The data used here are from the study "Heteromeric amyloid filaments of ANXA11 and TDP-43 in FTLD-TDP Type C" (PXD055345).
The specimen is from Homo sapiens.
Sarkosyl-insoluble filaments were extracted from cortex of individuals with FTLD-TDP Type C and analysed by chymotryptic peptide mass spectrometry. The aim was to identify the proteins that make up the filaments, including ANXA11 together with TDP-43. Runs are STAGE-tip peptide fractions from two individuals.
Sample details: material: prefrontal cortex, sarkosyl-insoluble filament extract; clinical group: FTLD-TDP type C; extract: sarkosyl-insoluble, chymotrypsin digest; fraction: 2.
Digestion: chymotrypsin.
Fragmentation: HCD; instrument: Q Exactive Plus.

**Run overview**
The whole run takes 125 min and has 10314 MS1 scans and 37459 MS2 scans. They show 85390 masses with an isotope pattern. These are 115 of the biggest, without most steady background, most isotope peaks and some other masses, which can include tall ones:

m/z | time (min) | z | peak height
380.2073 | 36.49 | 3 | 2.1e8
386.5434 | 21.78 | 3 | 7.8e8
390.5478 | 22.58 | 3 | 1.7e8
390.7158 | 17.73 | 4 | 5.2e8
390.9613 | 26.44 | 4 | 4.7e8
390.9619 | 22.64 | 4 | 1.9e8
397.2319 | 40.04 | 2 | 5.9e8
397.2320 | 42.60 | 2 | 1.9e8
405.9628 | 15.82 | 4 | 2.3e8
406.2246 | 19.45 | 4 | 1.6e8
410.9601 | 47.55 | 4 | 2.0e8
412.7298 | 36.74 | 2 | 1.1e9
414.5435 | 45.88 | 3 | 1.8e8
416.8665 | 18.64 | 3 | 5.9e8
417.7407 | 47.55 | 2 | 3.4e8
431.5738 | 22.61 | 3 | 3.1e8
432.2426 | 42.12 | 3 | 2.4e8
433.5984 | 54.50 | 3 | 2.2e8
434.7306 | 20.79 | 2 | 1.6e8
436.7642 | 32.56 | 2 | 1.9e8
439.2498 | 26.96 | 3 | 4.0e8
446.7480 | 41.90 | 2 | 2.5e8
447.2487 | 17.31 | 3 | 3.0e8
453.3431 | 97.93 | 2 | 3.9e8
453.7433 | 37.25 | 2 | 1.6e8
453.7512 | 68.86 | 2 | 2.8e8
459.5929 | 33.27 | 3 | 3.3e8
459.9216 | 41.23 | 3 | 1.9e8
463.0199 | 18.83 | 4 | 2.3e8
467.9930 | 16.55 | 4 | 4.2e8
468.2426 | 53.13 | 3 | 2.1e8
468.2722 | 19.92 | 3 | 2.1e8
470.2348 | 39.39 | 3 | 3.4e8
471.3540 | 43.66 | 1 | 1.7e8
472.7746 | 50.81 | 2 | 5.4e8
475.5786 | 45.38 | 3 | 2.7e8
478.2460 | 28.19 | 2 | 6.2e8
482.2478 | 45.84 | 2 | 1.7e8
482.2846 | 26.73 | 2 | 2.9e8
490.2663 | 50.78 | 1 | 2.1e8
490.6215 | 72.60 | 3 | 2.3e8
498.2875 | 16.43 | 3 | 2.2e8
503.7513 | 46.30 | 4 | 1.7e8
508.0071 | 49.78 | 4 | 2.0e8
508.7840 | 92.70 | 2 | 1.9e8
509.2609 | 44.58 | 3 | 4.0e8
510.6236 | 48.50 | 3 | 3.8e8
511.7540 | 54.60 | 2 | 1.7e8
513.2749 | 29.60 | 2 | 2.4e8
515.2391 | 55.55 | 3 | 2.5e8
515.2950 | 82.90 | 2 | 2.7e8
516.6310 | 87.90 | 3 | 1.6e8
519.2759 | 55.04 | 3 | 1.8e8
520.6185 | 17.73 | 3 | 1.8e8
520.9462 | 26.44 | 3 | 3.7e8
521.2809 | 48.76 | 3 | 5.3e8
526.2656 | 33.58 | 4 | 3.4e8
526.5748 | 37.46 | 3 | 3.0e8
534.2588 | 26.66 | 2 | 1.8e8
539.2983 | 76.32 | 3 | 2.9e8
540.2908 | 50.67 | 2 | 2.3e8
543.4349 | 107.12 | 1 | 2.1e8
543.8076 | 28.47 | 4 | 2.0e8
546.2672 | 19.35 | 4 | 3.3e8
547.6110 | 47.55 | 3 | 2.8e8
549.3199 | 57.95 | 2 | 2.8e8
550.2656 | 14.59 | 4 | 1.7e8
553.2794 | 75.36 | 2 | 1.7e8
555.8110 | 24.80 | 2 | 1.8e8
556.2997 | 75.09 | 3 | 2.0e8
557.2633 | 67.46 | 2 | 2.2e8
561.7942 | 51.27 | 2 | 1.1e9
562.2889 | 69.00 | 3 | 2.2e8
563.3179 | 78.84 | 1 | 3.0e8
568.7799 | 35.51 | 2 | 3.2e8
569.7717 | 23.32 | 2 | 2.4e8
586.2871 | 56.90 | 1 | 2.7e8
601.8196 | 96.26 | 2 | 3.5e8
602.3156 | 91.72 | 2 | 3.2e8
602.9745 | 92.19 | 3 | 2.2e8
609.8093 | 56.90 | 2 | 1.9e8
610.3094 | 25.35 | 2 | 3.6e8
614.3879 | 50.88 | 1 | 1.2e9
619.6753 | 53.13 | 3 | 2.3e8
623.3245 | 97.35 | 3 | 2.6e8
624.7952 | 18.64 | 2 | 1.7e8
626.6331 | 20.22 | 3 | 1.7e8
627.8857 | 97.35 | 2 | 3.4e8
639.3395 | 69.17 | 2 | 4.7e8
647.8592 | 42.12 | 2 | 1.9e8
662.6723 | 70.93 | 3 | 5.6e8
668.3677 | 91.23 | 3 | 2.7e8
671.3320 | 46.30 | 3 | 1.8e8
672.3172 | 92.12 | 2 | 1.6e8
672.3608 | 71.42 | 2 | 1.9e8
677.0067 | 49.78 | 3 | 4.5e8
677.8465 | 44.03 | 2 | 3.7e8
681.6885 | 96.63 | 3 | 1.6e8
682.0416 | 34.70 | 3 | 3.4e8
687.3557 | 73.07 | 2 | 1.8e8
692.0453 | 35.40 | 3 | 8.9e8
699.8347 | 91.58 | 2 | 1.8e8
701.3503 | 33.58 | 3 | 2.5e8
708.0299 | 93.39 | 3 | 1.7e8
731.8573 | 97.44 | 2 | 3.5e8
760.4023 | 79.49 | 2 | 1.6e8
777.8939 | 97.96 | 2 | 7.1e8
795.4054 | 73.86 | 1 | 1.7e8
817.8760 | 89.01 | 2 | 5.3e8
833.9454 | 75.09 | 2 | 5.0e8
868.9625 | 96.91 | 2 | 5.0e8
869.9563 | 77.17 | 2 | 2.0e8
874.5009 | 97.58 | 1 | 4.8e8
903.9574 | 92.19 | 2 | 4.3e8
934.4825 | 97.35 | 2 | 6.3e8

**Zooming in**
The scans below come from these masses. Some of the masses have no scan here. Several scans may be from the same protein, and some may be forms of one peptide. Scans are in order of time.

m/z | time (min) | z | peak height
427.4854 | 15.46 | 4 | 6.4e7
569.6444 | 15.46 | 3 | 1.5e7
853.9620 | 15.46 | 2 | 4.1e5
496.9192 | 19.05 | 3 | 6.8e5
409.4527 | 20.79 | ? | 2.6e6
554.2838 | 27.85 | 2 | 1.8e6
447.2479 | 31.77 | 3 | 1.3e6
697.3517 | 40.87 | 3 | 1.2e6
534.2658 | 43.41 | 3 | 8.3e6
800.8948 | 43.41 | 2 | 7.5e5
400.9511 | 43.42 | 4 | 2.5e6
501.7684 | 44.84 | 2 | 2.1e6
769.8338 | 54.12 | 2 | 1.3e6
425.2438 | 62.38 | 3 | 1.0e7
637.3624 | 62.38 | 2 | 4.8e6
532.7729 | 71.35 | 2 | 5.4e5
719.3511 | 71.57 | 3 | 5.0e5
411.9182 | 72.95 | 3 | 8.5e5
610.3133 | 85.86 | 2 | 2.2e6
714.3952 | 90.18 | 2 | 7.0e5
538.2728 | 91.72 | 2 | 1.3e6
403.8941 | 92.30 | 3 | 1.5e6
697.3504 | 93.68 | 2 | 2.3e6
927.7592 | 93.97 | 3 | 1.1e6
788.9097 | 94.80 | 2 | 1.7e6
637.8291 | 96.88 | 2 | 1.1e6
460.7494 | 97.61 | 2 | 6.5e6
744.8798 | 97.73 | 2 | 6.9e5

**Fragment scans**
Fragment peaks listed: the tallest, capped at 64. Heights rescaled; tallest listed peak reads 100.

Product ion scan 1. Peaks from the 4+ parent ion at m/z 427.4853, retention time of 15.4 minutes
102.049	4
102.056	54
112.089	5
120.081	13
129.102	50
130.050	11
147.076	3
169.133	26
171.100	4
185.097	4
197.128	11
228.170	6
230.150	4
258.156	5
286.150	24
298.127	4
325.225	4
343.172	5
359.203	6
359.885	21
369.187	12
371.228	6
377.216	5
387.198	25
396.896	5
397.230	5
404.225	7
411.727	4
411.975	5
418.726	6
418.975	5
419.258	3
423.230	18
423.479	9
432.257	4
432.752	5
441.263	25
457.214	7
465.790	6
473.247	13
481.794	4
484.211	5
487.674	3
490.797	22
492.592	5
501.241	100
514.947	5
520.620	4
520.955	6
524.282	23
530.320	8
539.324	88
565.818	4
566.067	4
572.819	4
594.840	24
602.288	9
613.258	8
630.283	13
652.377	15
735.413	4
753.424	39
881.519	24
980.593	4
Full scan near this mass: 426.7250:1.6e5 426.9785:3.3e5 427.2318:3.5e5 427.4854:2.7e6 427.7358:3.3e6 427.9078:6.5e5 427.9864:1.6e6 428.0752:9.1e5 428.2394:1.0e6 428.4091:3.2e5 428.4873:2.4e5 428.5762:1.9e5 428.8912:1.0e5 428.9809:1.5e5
Potential peptides:
- RETNEPVKTKTRTF [0.99]
Protein: X-ray repair cross-complementing protein 6 (XRCC6, P12956)
Peak annotations: 120.081 Imm-F; 169.133 int(PV-CO); 185.097 b3-H2O(2+); 197.128 int(PV); 228.170 int(VK); 230.150 int(KT); 258.156 a2; 286.150 b2; 325.225 int(PVK); 359.203 a3; 359.885 y9(3+); 369.187 b3-H2O; 377.216 y6(2+); 387.198 b3; 423.230 y3; 432.257 y7-H2O(2+); 432.752 y7-NH3(2+); 441.263 y7(2+); 473.247 a4; 481.794 y8-H2O(2+); 484.211 b4-NH3; 490.797 y8(2+); 501.241 b4; 524.282 y4; 530.320 y9-H2O(2+); 539.324 y9(2+); 594.840 y10-H2O(2+); 602.288 a5; 613.258 b5-NH3; 630.283 b5; 652.377 y5; 735.413 y6-H2O; 753.424 y6; 881.519 y7; 980.593 y8

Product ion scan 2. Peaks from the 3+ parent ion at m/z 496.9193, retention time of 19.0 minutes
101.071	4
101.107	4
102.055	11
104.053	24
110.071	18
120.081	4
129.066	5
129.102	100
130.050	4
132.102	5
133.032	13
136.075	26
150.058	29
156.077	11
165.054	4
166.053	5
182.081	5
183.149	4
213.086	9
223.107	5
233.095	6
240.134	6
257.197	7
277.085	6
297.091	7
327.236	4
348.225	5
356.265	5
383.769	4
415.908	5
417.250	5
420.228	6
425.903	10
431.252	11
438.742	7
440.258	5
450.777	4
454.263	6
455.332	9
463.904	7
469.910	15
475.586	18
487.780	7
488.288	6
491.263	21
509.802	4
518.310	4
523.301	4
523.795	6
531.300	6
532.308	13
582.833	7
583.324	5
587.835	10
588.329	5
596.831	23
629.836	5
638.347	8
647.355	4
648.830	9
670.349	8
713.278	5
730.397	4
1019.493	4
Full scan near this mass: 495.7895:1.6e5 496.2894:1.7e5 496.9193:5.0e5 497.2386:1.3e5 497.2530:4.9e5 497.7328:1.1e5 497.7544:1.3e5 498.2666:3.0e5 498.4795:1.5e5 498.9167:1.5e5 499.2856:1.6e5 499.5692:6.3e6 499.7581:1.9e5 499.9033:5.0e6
Potential peptides:
- KKVVKETSYEM(ox)M [0.98]
Protein: Mitochondrial carrier homolog 1 (MTCH1, Q9NZJ7)
Peak annotations: 101.107 a1; 102.055 Imm-E; 104.053 Imm-M; 129.102 b2(2+); 136.075 Imm-Y; 150.058 y1; 233.095 y2-CH4SO; 257.197 b2; 277.085 int(EM(ox)); 297.091 y2; 327.236 int(KVV); 348.225 b6-NH3(2+); 356.265 b3; 450.777 b8(2+); 455.332 b4; 475.586 parent-CH4SO(3+); 523.301 b9-H2O(2+); 523.795 b9-NH3(2+); 532.308 b9(2+); 596.831 b10(2+); 670.349 b11(2+); 713.278 y6-CH4SO

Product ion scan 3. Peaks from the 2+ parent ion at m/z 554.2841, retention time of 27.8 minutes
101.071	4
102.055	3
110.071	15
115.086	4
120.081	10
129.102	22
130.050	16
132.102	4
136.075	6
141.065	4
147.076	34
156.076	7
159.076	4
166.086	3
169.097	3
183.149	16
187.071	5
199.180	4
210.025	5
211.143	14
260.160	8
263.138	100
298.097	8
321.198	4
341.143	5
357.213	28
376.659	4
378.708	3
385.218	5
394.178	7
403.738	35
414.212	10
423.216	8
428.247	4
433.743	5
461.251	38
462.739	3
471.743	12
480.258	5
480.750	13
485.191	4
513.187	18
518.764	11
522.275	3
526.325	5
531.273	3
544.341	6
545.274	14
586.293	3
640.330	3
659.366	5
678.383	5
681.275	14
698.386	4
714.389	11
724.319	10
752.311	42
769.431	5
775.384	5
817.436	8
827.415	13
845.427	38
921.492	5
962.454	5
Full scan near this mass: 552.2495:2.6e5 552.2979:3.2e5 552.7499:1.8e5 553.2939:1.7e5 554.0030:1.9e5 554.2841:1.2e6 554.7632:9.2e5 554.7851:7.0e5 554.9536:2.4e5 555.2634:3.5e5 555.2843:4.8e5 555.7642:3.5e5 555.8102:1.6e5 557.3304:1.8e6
Potential peptides:
- ADDKRKMPF [0.99]
Protein: X-ray repair cross-complementing protein 6 (XRCC6, P12956)
Peak annotations: 120.081 Imm-F; 159.076 a2; 166.086 y1; 187.071 b2; 263.138 y2; 394.178 y3; 403.738 y6(2+); 414.212 b7-H2O(2+); 423.216 b7(2+); 461.251 y7(2+); 462.739 b8-H2O(2+); 471.743 b8(2+); 518.764 y8(2+); 522.275 y4; 544.341 int(KRKM); 545.274 parent-H2O(2+); 586.293 b5; 714.389 b6; 817.436 a7; 827.415 b7-H2O; 845.427 b7; 921.492 y7
Another precursor seems to contribute: HC(cam)SGAPAAPLQ (2+, m/z 554.76): 147.076 y1; 260.160 y2; 298.097 b2; 357.213 y3; 428.247 y4; 513.187 b5; 681.275 b7; 752.311 b8; 962.454 b10

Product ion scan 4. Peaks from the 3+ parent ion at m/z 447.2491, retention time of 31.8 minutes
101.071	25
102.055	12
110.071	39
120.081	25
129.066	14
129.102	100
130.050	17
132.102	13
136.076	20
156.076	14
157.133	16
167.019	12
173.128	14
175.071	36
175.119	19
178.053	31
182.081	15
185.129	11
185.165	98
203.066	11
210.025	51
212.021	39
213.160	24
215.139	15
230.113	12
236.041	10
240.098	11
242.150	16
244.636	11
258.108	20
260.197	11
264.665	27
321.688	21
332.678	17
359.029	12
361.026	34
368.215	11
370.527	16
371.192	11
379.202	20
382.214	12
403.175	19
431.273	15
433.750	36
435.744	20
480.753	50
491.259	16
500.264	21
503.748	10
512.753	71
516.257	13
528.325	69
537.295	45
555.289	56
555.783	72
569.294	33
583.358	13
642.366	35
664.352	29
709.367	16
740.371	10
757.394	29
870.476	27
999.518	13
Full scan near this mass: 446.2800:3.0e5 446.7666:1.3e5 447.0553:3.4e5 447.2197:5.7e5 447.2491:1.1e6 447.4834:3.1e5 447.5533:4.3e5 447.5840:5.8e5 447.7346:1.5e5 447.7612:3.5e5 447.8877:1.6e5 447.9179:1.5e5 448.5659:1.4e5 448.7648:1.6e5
Potential peptides:
- VLQELDNPGAKR [0.99]
Protein: X-ray repair cross-complementing protein 6 (XRCC6, P12956)
Peak annotations: 101.071 Imm-Q; 102.055 Imm-E; 175.119 y1; 185.165 a2; 213.160 b2; 264.665 y5(2+); 321.688 y6(2+); 371.192 int(LQE); 379.202 y7(2+); 431.273 y4; 435.744 y8(2+); 491.259 y9-H2O(2+); 500.264 y9(2+); 528.325 y5; 555.289 y10-H2O(2+); 555.783 y10-NH3(2+); 642.366 y6; 740.371 y7-NH3; 757.394 y7; 870.476 y8; 999.518 y9

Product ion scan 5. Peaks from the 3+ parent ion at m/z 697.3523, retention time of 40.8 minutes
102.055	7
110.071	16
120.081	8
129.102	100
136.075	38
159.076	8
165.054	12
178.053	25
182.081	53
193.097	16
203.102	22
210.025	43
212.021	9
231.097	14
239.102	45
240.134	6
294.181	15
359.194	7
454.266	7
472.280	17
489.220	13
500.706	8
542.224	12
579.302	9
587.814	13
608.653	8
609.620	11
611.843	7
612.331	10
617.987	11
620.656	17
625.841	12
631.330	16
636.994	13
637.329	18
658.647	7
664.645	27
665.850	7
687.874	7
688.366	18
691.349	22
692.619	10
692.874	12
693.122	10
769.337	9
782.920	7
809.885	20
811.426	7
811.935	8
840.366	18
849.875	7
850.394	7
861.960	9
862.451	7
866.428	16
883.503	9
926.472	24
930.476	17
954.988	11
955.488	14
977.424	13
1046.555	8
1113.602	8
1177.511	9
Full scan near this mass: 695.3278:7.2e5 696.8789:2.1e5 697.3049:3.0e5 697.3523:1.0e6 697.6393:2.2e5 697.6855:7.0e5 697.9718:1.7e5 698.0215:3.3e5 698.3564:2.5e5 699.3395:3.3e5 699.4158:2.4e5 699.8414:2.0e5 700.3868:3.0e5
Potential peptides:
- TEKLKEAIAEHAKDTGEGY [0.99]
Protein: Prolyl endopeptidase-like (PREPL, Q4J6C6)
Peak annotations: 102.055 Imm-E; 110.071 Imm-H; 136.075 Imm-Y; 159.076 int(TG); 182.081 y1; 203.102 a2; 231.097 b2; 239.102 y2; 359.194 b3; 454.266 b4-H2O; 472.280 b4; 489.220 y9(2+); 620.656 y17(3+); 625.841 b11(2+); 691.349 parent-H2O(3+); 769.337 y7; 782.920 b14(2+); 809.885 y15(2+); 840.366 y8; 861.960 b16(2+); 866.428 y16(2+); 926.472 b17(2+); 930.476 y17(2+); 954.988 b18(2+); 955.488 b18(2+) iso1; 977.424 y9; 1113.602 b10; 1177.511 y11

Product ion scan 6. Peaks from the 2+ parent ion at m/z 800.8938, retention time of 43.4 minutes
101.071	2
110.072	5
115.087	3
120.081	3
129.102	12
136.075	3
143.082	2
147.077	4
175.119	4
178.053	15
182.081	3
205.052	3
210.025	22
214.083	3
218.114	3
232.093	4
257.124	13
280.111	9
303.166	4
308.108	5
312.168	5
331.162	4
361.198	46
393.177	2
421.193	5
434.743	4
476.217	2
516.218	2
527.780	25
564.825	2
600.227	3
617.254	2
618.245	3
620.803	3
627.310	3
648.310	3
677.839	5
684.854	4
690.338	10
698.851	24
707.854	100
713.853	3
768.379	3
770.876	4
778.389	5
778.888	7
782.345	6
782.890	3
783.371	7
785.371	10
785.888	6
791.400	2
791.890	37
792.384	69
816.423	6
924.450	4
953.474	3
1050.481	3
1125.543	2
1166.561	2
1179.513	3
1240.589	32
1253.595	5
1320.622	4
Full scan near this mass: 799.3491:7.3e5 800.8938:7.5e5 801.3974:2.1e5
Potential peptides:
- SSGVSEIRHTADRW [0.99]
Protein: Heat shock protein beta-1 (HSPB1, P04792)
Peak annotations: 110.072 Imm-H; 147.077 a2; 214.083 b3-H2O; 232.093 b3; 303.166 a4; 331.162 b4; 361.198 y2; 476.217 y3; 527.780 y8(2+); 620.803 b12(2+); 627.310 y10-NH3(2+); 648.310 y5; 690.338 b13-NH3(2+); 698.851 b13(2+); 713.853 y12(2+); 785.371 y6; 791.890 parent-H2O(2+); 792.384 parent-NH3(2+); 816.423 b8; 924.450 y7-NH3; 953.474 b9; 1166.561 y9-NH3; 1240.589 b12; 1253.595 y10-NH3

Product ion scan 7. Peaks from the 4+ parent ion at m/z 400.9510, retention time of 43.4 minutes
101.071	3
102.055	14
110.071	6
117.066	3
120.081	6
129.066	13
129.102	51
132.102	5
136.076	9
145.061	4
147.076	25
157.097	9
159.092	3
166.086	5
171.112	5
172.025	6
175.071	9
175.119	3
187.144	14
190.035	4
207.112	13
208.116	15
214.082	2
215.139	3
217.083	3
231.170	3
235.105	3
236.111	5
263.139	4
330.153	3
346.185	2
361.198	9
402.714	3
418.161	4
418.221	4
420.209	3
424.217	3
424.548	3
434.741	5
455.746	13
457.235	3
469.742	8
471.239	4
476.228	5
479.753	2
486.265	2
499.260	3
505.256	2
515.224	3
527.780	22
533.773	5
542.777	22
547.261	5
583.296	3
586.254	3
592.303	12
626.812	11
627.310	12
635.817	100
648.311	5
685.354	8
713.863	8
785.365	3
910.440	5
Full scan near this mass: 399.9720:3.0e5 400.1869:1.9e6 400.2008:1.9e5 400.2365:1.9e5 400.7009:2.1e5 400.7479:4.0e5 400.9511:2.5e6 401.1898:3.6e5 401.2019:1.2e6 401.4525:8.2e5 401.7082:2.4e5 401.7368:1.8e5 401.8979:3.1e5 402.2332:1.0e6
Same neutral mass as scan 6, in a different charge state and at about the same time. The peaks in common include that scan's y2, y3, y5, y6, y8(2+) and y12(2+).
Potential peptides:
- SSGVSEIRHTADRW [0.99]
Protein: Heat shock protein beta-1 (HSPB1, P04792)
Peak annotations: 102.055 Imm-E; 110.071 Imm-H; 117.066 int(SG-CO); 129.102 int(GV-CO); 145.061 int(SG); 147.076 a2; 157.097 int(GV); 159.092 Imm-W; 175.071 b2; 214.082 b3-H2O; 217.083 int(SE); 361.198 y2; 424.217 y10(3+); 424.548 y10(3+) iso1; 457.235 y11(3+); 471.239 y7(2+); 476.228 y3; 486.265 int(SEIR); 505.256 y13(3+); 527.780 y8(2+); 547.261 y4; 583.296 y9-H2O(2+); 592.303 y9(2+); 626.812 y10-H2O(2+); 627.310 y10-NH3(2+); 635.817 y10(2+); 648.311 y5; 685.354 y11(2+); 713.863 y12(2+); 785.365 y6

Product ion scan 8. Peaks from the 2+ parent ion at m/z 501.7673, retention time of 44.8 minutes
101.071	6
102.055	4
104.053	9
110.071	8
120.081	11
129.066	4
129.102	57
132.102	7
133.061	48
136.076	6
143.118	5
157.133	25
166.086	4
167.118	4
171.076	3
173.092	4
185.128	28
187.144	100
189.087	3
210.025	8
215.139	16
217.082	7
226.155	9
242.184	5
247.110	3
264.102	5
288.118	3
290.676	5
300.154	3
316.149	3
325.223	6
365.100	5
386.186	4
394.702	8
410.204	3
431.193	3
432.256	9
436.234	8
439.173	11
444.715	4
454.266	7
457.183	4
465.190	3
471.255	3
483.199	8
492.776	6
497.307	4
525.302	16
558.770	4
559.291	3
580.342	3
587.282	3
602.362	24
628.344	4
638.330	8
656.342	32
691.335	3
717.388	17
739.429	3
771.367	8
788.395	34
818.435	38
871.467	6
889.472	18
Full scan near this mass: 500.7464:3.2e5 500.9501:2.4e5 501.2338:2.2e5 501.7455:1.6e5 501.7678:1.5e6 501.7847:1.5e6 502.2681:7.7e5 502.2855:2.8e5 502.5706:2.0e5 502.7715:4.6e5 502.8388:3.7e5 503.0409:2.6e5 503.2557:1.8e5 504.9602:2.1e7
Potential peptides:
- TLPKVEAMN [0.90]
Protein: X-ray repair cross-complementing protein 6 (XRCC6, P12956)
Peak annotations: 102.055 Imm-E; 104.053 Imm-M; 133.061 y1; 187.144 a2; 215.139 b2; 264.102 y2; 300.154 int(VEA); 325.223 int(PKV); 386.186 y7-NH3(2+); 394.702 y7(2+); 431.193 int(VEAM); 454.266 int(PKVE); 525.302 int(PKVEA); 656.342 int(PKVEAM); 691.335 y6; 739.429 b7; 771.367 y7-NH3; 788.395 y7

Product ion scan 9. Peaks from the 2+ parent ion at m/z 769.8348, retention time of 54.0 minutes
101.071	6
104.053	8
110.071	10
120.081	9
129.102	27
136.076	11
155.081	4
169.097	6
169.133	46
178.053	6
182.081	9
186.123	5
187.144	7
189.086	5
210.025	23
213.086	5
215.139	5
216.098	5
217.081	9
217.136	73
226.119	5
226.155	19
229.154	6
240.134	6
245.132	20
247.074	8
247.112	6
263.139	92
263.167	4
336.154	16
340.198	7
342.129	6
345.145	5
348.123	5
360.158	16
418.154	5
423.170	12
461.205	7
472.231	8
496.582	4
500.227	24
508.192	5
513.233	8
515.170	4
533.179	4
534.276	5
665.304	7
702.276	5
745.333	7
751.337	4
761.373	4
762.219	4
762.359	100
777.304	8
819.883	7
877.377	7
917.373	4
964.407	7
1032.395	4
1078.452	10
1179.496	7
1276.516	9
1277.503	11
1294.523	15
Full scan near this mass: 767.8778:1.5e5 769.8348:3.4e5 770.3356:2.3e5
Potential peptides:
- IMDTNSDPKNC(cam)PF [0.99]
Protein: Prolyl endopeptidase-like (PREPL, Q4J6C6)
Peak annotations: 104.053 Imm-M; 120.081 Imm-F; 189.086 int(DT-CO); 213.086 int(DP); 216.098 int(TN); 217.081 int(DT); 217.136 a2; 226.155 int(PK); 245.132 b2; 247.074 int(MD); 263.139 y2; 340.198 int(PKN); 348.123 int(MDT); 360.158 b3; 418.154 int(DTNS); 423.170 y3; 461.205 b4; 500.227 int(PKNC(cam)); 665.304 y5; 745.333 y6-NH3; 762.359 y6; 777.304 b7; 877.377 y7; 964.407 y8; 1078.452 y9; 1179.496 y10; 1276.516 b11; 1277.503 y11-NH3; 1294.523 y11

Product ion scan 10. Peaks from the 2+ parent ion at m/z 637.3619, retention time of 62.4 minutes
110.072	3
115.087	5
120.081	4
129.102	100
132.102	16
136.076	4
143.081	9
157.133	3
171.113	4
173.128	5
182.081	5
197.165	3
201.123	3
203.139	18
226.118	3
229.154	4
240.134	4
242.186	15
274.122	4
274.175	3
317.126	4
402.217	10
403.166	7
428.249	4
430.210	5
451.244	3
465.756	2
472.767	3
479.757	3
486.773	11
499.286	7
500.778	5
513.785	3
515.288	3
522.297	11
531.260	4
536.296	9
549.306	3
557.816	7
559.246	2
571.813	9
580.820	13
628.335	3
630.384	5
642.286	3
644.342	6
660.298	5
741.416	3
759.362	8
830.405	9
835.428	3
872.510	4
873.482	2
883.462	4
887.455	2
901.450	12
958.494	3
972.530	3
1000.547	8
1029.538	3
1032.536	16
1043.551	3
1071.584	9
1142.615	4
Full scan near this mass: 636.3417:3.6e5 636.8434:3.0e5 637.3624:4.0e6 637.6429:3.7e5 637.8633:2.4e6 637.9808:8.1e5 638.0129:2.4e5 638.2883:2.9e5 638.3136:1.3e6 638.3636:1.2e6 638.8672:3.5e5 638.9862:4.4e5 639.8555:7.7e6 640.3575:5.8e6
Potential peptides:
- IKC(cam)LEKEVAAL [0.99]
Protein: X-ray repair cross-complementing protein 6 (XRCC6, P12956)
Peak annotations: 132.102 y1; 203.139 y2; 242.186 b2; 274.175 y3; 402.217 b3; 403.166 int(C(cam)LE); 428.249 int(KEVA); 451.244 b7(2+); 500.778 b8(2+); 531.260 int(KC(cam)LE); 536.296 b9(2+); 571.813 b10(2+); 580.820 y10(2+); 630.384 y6; 644.342 b5; 741.416 y7-H2O; 872.510 y8; 883.462 b7-H2O; 1000.547 b8; 1032.536 y9; 1071.584 b9; 1142.615 b10

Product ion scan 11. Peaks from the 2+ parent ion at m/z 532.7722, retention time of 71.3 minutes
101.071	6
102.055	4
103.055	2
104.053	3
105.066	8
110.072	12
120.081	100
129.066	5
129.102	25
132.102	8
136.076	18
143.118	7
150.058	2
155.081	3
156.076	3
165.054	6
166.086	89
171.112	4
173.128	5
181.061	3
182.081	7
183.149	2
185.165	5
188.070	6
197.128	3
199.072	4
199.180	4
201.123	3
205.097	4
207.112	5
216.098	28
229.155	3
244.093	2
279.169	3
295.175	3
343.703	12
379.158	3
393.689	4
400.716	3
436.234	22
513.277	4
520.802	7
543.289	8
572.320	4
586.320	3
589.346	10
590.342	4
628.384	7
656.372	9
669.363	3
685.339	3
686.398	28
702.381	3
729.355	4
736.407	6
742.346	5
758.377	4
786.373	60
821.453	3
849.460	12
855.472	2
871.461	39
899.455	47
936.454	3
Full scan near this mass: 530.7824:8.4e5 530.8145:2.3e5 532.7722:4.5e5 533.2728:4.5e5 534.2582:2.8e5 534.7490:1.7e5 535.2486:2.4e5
Potential peptides:
- AGDLRDTGIF [0.99]
Protein: X-ray repair cross-complementing protein 6 (XRCC6, P12956)
Peak annotations: 101.071 a2; 120.081 Imm-F; 129.066 b2; 143.118 int(GI-CO); 166.086 y1; 171.112 int(GI); 216.098 a3; 244.093 b3; 279.169 y2; 393.689 b8(2+); 513.277 b5; 729.355 b7; 758.377 a8; 786.373 b8; 821.453 y7; 871.461 a9; 899.455 b9

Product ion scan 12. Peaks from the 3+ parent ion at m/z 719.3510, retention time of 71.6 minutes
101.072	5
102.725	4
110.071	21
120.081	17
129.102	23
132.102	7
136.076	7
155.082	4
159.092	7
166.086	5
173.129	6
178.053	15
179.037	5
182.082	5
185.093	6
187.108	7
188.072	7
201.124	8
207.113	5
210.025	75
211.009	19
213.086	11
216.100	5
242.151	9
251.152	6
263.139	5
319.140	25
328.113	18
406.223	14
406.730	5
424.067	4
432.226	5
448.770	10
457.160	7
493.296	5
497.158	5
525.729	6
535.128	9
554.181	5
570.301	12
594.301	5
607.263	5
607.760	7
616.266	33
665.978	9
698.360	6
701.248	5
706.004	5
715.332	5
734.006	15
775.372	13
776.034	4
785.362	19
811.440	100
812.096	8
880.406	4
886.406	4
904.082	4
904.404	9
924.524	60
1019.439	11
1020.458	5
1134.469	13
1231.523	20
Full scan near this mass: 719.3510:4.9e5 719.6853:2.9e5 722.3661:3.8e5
Potential peptides:
- LQARAGVDLPDDEGNTALHY selected as M+1 [0.99]
Protein: E3 ubiquitin-protein ligase MIB2 (MIB2, Q96AX9)
Peak annotations: 101.072 Imm-Q; 110.071 Imm-H; 136.076 Imm-Y; 182.082 y1; 185.093 int(PD-CO); 213.086 int(PD); 242.151 b2; 251.152 int(LH); 319.140 y2; 328.113 int(PDD); 406.223 b8(2+); 432.226 y3; 607.263 y11-H2O(2+); 607.760 y11-NH3(2+); 616.266 y11(2+); 775.372 y7; 811.440 b8; 886.406 y8-H2O; 904.404 y8; 924.524 b9; 1019.439 y9; 1134.469 y10; 1231.523 y11

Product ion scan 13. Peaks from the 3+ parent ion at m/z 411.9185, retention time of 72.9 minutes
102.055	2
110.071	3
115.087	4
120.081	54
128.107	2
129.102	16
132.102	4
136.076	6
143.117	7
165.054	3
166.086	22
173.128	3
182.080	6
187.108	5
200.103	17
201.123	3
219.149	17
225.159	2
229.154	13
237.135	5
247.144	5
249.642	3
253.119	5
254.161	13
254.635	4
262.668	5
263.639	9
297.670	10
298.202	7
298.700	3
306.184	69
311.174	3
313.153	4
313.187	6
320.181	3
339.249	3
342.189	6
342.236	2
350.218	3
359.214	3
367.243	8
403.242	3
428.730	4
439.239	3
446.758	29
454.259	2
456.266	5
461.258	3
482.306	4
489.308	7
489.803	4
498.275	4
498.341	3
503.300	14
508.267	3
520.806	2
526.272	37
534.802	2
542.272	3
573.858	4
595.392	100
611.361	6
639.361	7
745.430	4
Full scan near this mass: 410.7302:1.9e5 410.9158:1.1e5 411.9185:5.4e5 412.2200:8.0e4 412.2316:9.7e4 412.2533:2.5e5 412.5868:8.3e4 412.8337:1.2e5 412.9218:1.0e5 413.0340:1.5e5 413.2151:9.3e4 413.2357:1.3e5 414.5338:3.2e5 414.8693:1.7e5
Potential peptides:
- SPRQGLPRIPL [0.99]
Protein: E3 ubiquitin-protein ligase MIB2 (MIB2, Q96AX9)
Peak annotations: 132.102 y1; 229.154 y2; 254.635 b5-H2O(2+); 263.639 b5(2+); 298.202 y5(2+); 311.174 b6-H2O(2+); 320.181 b6(2+); 342.189 int(RQG); 342.236 y3; 367.243 int(LPR); 439.239 int(PRQG); 446.758 b8(2+); 498.275 a5; 498.341 y4; 503.300 b9(2+); 508.267 b5-H2O; 526.272 b5; 573.858 y10(2+); 595.392 y5; 611.361 a6; 639.361 b6

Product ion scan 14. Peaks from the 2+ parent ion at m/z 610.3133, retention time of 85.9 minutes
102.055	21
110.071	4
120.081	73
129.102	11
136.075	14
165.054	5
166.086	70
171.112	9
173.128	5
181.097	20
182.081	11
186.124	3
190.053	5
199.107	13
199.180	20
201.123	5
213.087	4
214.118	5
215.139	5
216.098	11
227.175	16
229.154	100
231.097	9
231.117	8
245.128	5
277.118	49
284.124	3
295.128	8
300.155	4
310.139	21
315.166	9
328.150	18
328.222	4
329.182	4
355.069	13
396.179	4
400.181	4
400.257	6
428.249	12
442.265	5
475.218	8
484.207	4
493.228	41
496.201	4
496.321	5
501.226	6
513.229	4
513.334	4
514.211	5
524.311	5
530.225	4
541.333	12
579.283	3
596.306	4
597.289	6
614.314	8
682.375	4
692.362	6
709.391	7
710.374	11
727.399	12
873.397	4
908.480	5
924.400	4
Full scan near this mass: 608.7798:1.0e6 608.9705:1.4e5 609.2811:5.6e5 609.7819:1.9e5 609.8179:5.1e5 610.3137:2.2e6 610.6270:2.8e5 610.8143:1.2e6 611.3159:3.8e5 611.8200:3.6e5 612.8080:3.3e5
Potential peptides:
- ILTNVGEPTEF [0.99]
Protein: Prolyl endopeptidase-like (PREPL, Q4J6C6)
Peak annotations: 102.055 Imm-E; 120.081 Imm-F; 166.086 y1; 171.112 int(PT-CO); 181.097 int(PT-H2O); 186.124 int(NV-CO); 199.107 int(PT); 199.180 a2; 213.087 int(TE-H2O); 214.118 int(NV); 215.139 int(LT); 216.098 int(TN); 227.175 b2; 231.097 int(TE); 277.118 y2-H2O; 284.124 int(GEP); 295.128 y2; 310.139 int(EPT-H2O); 315.166 int(TNV); 328.150 int(EPT); 328.222 b3; 329.182 int(LTN); 396.179 y3; 400.181 int(NVGE); 428.249 int(LTNV); 442.265 b4; 475.218 y4-H2O; 493.228 y4; 524.311 b5-NH3; 541.333 b5; 709.391 b7-H2O; 710.374 b7-NH3; 727.399 b7

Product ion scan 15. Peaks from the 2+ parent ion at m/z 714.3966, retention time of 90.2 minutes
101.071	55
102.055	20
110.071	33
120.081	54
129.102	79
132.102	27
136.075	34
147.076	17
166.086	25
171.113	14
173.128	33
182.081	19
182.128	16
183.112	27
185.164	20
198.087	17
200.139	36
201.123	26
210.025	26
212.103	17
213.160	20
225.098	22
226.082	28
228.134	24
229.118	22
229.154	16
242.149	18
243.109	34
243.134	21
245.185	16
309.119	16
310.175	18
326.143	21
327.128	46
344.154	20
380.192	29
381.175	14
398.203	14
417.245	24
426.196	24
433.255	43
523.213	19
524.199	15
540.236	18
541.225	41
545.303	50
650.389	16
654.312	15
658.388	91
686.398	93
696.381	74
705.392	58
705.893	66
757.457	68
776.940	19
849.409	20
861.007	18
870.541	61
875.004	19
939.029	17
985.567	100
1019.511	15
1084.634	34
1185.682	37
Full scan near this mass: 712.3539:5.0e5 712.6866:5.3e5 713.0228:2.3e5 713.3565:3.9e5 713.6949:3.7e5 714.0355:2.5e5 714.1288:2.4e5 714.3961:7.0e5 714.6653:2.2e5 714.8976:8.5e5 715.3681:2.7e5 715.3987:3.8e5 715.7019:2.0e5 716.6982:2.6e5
Potential peptides:
- QNTVDLVIQREL [0.99]
Protein: Leucine-rich repeat-containing protein 7 (LRRC7, Q96NW7)
Peak annotations: 101.071 a1; 102.055 Imm-E; 132.102 y1; 173.128 int(TV-CO); 183.112 int(TV-H2O); 185.164 int(LV-CO); 201.123 int(TV); 213.160 int(LV); 225.098 b2-H2O; 226.082 b2-NH3; 229.118 int(DL); 242.149 int(IQ); 243.109 b2; 243.134 y2-H2O; 326.143 b3-H2O; 327.128 b3-NH3; 344.154 b3; 417.245 y3; 426.196 b4-NH3; 540.236 b5-H2O; 541.225 b5-NH3; 545.303 y4; 654.312 b6-NH3; 658.388 y5; 705.392 parent-H2O(2+); 705.893 parent-H2O(2+) iso1; 757.457 y6; 870.541 y7; 985.567 y8; 1084.634 y9; 1185.682 y10

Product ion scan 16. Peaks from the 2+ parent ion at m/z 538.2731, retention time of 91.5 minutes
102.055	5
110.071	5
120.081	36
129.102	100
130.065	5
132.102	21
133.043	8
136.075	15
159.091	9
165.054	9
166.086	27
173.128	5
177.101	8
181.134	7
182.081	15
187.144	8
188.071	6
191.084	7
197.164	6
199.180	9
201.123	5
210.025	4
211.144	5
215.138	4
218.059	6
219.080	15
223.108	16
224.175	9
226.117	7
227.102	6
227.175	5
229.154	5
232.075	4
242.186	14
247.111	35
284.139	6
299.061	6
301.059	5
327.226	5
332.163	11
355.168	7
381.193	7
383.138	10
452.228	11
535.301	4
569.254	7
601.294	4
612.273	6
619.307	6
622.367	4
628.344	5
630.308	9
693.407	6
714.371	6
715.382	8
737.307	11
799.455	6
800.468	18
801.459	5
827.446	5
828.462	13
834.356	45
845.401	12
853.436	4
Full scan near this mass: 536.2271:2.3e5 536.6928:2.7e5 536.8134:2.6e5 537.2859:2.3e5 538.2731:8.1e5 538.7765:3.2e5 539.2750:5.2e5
Potential peptides:
- KLPPWAC(cam)GF [0.99]
Protein: Prolyl endopeptidase-like (PREPL, Q4J6C6)
Peak annotations: 120.081 Imm-F; 133.043 Imm-C(cam); 159.091 Imm-W; 166.086 y1; 223.108 y2; 224.175 b2-H2O; 242.186 b2; 381.193 int(PPW); 383.138 y3; 452.228 int(PPWA); 622.367 b5; 693.407 b6; 737.307 y6; 834.356 y7; 853.436 b7

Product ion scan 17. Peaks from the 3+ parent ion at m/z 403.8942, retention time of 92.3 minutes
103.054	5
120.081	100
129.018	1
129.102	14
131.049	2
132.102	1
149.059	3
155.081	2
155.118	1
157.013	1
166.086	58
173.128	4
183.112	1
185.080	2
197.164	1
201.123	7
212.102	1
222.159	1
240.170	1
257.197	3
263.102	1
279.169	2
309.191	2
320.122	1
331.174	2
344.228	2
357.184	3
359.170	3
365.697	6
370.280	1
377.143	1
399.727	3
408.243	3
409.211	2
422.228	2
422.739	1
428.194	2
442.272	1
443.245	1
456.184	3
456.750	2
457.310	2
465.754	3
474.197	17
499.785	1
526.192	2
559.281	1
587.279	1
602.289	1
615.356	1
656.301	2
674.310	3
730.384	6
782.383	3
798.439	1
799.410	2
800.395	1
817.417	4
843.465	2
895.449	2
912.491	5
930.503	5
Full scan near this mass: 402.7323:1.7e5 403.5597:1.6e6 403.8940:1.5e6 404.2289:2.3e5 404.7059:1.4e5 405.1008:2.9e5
Potential peptides:
- KKPGGFDISLF selected as M+1 [0.99]
Protein: X-ray repair cross-complementing protein 6 (XRCC6, P12956)
Peak annotations: 120.081 Imm-F; 129.102 b2(2+); 155.081 int(PG); 166.086 y1; 173.128 int(IS-CO); 183.112 int(IS-H2O); 201.123 int(IS); 212.102 int(PGG); 240.170 b2-NH3; 257.197 b2; 263.102 int(FD); 279.169 y2; 320.122 int(GFD); 357.184 b7-NH3(2+); 359.170 int(PGGF); 365.697 b7(2+); 377.143 int(GGFD); 456.750 b9-H2O(2+); 465.754 b9(2+); 474.197 int(PGGFD); 587.279 int(PGGFDI); 615.356 b6; 730.384 b7; 843.465 b8; 912.491 b9-H2O; 930.503 b9

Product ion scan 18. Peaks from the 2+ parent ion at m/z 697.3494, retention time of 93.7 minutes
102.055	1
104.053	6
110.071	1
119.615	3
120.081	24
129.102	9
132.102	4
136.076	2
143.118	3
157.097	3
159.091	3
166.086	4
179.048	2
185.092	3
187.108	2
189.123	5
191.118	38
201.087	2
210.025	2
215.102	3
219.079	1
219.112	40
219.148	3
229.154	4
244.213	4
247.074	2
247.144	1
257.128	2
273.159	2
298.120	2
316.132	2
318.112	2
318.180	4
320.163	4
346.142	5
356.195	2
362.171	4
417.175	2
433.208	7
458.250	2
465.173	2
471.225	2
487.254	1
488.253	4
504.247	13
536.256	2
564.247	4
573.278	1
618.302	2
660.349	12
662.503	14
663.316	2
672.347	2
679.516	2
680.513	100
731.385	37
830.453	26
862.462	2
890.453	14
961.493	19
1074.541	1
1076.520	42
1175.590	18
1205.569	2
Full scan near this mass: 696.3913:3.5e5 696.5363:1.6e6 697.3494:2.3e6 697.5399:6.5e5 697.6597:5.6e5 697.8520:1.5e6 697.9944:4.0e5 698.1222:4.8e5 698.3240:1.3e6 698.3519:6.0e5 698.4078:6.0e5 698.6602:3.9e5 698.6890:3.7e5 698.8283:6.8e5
Potential peptides:
- AFVDMVARPSMGL [0.99]
Protein: Monocarboxylate transporter 1 (SLC16A1, P53985)
Peak annotations: 104.053 Imm-M; 120.081 Imm-F; 132.102 y1; 157.097 int(PS-CO); 185.092 int(PS); 187.108 int(VD-CO); 189.123 y2; 191.118 a2; 215.102 int(VD); 219.079 int(SM); 219.112 b2; 219.148 int(FV-CO); 247.074 int(DM); 247.144 int(FV); 298.120 int(PSM-H2O); 316.132 int(PSM); 318.180 b3; 320.163 y3; 346.142 int(VDM); 362.171 int(FVD); 433.208 b4; 458.250 int(MVAR); 504.247 y5; 536.256 a5; 564.247 b5; 660.349 y6; 663.316 b6; 731.385 y7; 830.453 y8; 862.462 a8; 890.453 b8; 961.493 y9; 1074.541 b10; 1076.520 y10; 1175.590 y11; 1205.569 b11

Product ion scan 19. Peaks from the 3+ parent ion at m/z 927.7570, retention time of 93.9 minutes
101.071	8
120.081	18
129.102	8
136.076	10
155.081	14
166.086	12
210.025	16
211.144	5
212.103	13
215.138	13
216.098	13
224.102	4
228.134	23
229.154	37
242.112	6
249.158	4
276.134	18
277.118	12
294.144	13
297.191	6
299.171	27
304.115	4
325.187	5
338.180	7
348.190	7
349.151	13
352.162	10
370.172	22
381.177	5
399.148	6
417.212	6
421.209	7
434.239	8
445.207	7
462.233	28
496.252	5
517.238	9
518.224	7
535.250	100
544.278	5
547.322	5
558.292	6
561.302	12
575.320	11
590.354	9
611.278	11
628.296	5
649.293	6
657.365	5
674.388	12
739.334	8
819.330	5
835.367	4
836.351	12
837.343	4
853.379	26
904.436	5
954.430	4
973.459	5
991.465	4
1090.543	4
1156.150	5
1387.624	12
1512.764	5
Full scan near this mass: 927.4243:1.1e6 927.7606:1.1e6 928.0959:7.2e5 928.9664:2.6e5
Potential peptides:
- INAYLVDDSVSDTPGGLGNDQNPGSQF selected as M+1 [0.85]
- INAYLVDDSVSDTPGGLGN(deam)DQNPGSQF [0.10]
Protein: Mitochondrial carrier homolog 1 (MTCH1, Q9NZJ7)
Peak annotations for the first candidate: 101.071 Imm-Q; 120.081 Imm-F; 136.076 Imm-Y; 155.081 int(PG); 166.086 y1; 212.103 int(NP); 216.098 int(SQ); 224.102 int(PGS-H2O); 228.134 b2; 242.112 int(PGS); 276.134 y2-H2O; 277.118 y2-NH3; 294.144 y2; 299.171 b3; 304.115 int(SDT); 325.187 int(PGGL); 348.190 int(AYL); 349.151 int(NAY); 370.172 int(PGSQ); 381.177 y3; 434.239 a4; 445.207 b4-NH3; 462.233 b4; 496.252 int(PGGLGN); 517.238 y5-H2O; 518.224 y5-NH3; 535.250 y5; 547.322 a5; 558.292 b5-NH3; 575.320 b5; 649.293 y6; 657.365 b6-NH3; 674.388 b6; 904.436 b8; 973.459 b9-H2O; 991.465 b9; 1090.543 b10; 1387.624 y14

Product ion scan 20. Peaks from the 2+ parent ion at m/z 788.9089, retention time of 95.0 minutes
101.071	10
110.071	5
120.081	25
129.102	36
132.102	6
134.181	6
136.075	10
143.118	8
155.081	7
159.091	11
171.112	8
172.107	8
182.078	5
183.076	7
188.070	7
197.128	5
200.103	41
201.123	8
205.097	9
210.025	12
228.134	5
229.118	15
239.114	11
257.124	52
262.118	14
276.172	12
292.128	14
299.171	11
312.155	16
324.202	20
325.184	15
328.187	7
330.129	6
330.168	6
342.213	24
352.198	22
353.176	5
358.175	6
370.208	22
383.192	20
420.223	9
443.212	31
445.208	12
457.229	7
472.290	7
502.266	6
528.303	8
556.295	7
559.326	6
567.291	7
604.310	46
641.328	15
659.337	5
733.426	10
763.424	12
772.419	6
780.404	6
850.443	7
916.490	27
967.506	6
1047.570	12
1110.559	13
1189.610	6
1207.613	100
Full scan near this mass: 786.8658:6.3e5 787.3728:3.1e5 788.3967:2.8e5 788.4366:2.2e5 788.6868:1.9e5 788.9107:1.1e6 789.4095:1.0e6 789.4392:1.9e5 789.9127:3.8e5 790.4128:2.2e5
Potential peptides:
- QAGLPPYSPVFKSW [0.99]
Protein: Mitochondrial carrier homolog 1 (MTCH1, Q9NZJ7)
Peak annotations: 101.071 a1; 120.081 Imm-F; 136.075 Imm-Y; 143.118 int(GL-CO); 159.091 Imm-W; 171.112 int(GL); 172.107 a2; 183.076 b2-NH3; 197.128 int(PV); 200.103 b2; 205.097 y1; 239.114 b3-H2O; 257.124 b3; 276.172 int(FK); 292.128 y2; 342.213 a4; 352.198 b4-H2O; 358.175 int(PPY); 370.208 b4; 420.223 y3; 445.208 int(PPYS); 472.290 int(PVFK); 559.326 int(PVFKS); 567.291 y4; 604.310 y10(2+); 641.328 int(PPYSPV); 780.404 parent-NH3(2+); 850.443 y7; 1110.559 y9; 1189.610 y10-H2O; 1207.613 y10

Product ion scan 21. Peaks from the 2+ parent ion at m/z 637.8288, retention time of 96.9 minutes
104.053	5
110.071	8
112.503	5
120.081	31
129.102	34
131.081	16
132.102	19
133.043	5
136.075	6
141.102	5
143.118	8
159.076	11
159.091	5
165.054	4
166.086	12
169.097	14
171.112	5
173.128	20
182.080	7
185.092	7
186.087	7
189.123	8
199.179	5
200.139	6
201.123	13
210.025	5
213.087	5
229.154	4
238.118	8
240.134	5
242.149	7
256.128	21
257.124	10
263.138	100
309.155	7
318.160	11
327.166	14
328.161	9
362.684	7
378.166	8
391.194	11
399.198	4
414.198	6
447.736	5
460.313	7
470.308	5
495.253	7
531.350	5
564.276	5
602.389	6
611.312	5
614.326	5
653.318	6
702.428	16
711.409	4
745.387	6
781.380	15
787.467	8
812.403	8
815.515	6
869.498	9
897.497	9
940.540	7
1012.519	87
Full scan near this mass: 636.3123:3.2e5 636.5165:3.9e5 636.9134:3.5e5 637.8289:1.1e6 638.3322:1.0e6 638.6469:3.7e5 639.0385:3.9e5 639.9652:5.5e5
Potential peptides:
- SLLRGPSWDPF [0.99]
Protein: Heat shock protein beta-1 (HSPB1, P04792)
Peak annotations: 120.081 Imm-F; 159.091 Imm-W; 166.086 y1; 173.128 a2; 185.092 int(PS); 201.123 b2; 213.087 int(DP); 263.138 y2; 378.166 y3; 470.308 b4; 711.409 b7; 869.498 a8; 897.497 b8; 1012.519 b9

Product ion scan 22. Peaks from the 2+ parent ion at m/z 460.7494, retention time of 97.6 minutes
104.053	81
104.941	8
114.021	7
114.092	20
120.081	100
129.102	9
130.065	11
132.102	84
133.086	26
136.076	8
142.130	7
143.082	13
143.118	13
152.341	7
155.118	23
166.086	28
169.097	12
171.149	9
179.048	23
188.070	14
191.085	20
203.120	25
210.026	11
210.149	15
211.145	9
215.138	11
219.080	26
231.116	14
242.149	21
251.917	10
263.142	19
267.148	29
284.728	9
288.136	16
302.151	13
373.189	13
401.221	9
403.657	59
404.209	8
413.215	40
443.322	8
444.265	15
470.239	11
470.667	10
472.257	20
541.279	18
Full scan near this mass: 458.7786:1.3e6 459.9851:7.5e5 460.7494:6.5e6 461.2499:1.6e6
Potential peptides:
- VMGIAVSML [0.99]
Protein: Mitochondrial carrier homolog 1 (MTCH1, Q9NZJ7)
Peak annotations: 104.053 Imm-M; 114.092 y1-H2O; 132.102 y1; 203.120 a2; 231.116 b2; 242.149 int(GIA); 263.142 y2; 288.136 b3; 302.151 int(MGI); 373.189 int(MGIA); 401.221 b4; 444.265 a5; 472.257 b5

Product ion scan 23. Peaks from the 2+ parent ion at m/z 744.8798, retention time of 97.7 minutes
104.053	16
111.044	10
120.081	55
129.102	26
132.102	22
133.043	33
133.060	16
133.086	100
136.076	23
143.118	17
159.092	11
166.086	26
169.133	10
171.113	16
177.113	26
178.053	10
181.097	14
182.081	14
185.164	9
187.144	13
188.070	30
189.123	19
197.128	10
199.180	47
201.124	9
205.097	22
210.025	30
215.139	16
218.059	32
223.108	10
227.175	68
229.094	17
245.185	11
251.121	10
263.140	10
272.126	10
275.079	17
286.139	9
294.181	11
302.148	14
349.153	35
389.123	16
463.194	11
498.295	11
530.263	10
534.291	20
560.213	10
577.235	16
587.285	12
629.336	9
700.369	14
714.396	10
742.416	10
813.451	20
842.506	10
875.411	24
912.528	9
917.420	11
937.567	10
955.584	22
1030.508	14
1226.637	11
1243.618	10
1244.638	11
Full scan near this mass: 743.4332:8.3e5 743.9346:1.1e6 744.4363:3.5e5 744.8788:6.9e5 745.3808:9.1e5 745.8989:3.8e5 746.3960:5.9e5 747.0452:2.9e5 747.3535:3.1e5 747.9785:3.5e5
Potential peptides:
- LLVGDLMAVNNC(cam)GL [0.99]
Protein: Mitochondrial carrier homolog 1 (MTCH1, Q9NZJ7)
Peak annotations: 104.053 Imm-M; 132.102 y1; 133.043 Imm-C(cam); 171.113 y2-H2O; 189.123 y2; 199.180 a2; 227.175 b2; 272.126 int(VGD); 286.139 int(GDL); 349.153 y3; 389.123 int(NNC(cam)); 463.194 y4; 498.295 b5; 560.213 y5-NH3; 577.235 y5; 742.416 b7; 813.451 b8; 912.528 b9

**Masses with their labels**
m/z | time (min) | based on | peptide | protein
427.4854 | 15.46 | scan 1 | RETNEPVKTKTRTF | XRCC6
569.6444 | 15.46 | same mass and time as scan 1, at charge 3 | RETNEPVKTKTRTF | XRCC6
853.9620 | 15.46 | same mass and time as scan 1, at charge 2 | RETNEPVKTKTRTF | XRCC6
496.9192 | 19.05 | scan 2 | KKVVKETSYEM(ox)M | MTCH1
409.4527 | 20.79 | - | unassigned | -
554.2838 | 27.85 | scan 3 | ADDKRKMPF | XRCC6
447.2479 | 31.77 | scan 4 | VLQELDNPGAKR | XRCC6
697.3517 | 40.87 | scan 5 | TEKLKEAIAEHAKDTGEGY | PREPL
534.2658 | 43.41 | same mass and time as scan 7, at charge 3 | SSGVSEIRHTADRW | HSPB1
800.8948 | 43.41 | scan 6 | SSGVSEIRHTADRW | HSPB1
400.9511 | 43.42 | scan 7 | SSGVSEIRHTADRW | HSPB1
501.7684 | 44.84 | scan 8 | TLPKVEAMN | XRCC6
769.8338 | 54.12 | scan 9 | IMDTNSDPKNC(cam)PF | PREPL
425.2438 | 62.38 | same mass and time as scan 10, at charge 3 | IKC(cam)LEKEVAAL | XRCC6
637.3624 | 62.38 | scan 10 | IKC(cam)LEKEVAAL | XRCC6
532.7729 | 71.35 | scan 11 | AGDLRDTGIF | XRCC6
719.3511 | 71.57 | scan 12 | LQARAGVDLPDDEGNTALHY selected as M+1 | MIB2
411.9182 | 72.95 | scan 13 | SPRQGLPRIPL | MIB2
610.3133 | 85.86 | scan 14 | ILTNVGEPTEF | PREPL
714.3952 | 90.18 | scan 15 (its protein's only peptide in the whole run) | QNTVDLVIQREL | LRRC7 (rests on one peptide)
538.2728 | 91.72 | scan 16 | KLPPWAC(cam)GF | PREPL
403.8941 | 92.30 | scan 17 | KKPGGFDISLF selected as M+1 | XRCC6
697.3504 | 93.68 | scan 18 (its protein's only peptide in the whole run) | AFVDMVARPSMGL | SLC16A1 (rests on one peptide)
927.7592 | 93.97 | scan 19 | INAYLVDDSVSDTPGGLGNDQNPGSQF selected as M+1 | MTCH1
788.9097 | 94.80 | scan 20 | QAGLPPYSPVFKSW | MTCH1
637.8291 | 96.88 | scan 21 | SLLRGPSWDPF | HSPB1
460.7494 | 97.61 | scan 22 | VMGIAVSML | MTCH1
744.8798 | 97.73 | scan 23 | LLVGDLMAVNNC(cam)GL | MTCH1

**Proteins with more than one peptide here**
- Scans 1, 3, 4, 8, 10, 11 and 17: 7 peptides of X-ray repair cross-complementing protein 6 (XRCC6, P12956). These scans cover residues 104-115, 190-199, 206-216, 290-303, 387-397, 440-448 and 507-515 of its 609 residues.
- Scans 2, 19, 20, 22 and 23: 5 peptides of Mitochondrial carrier homolog 1 (MTCH1, Q9NZJ7). These scans cover residues 192-203, 277-303, 316-324 and 329-356 of its 389 residues.
- Scans 5, 9, 14 and 16: 4 peptides of Prolyl endopeptidase-like (PREPL, Q4J6C6). These scans cover residues 312-322, 385-406 and 657-675 of its 727 residues.
- Scans 6, 7 and 21: 2 peptides of Heat shock protein beta-1 (HSPB1, P04792). These scans cover residues 9-19 and 82-95 of its 205 residues.
- Scans 12 and 13: 2 peptides of E3 ubiquitin-protein ligase MIB2 (MIB2, Q96AX9). These scans cover residues 144-154 and 485-504 of its 955 residues.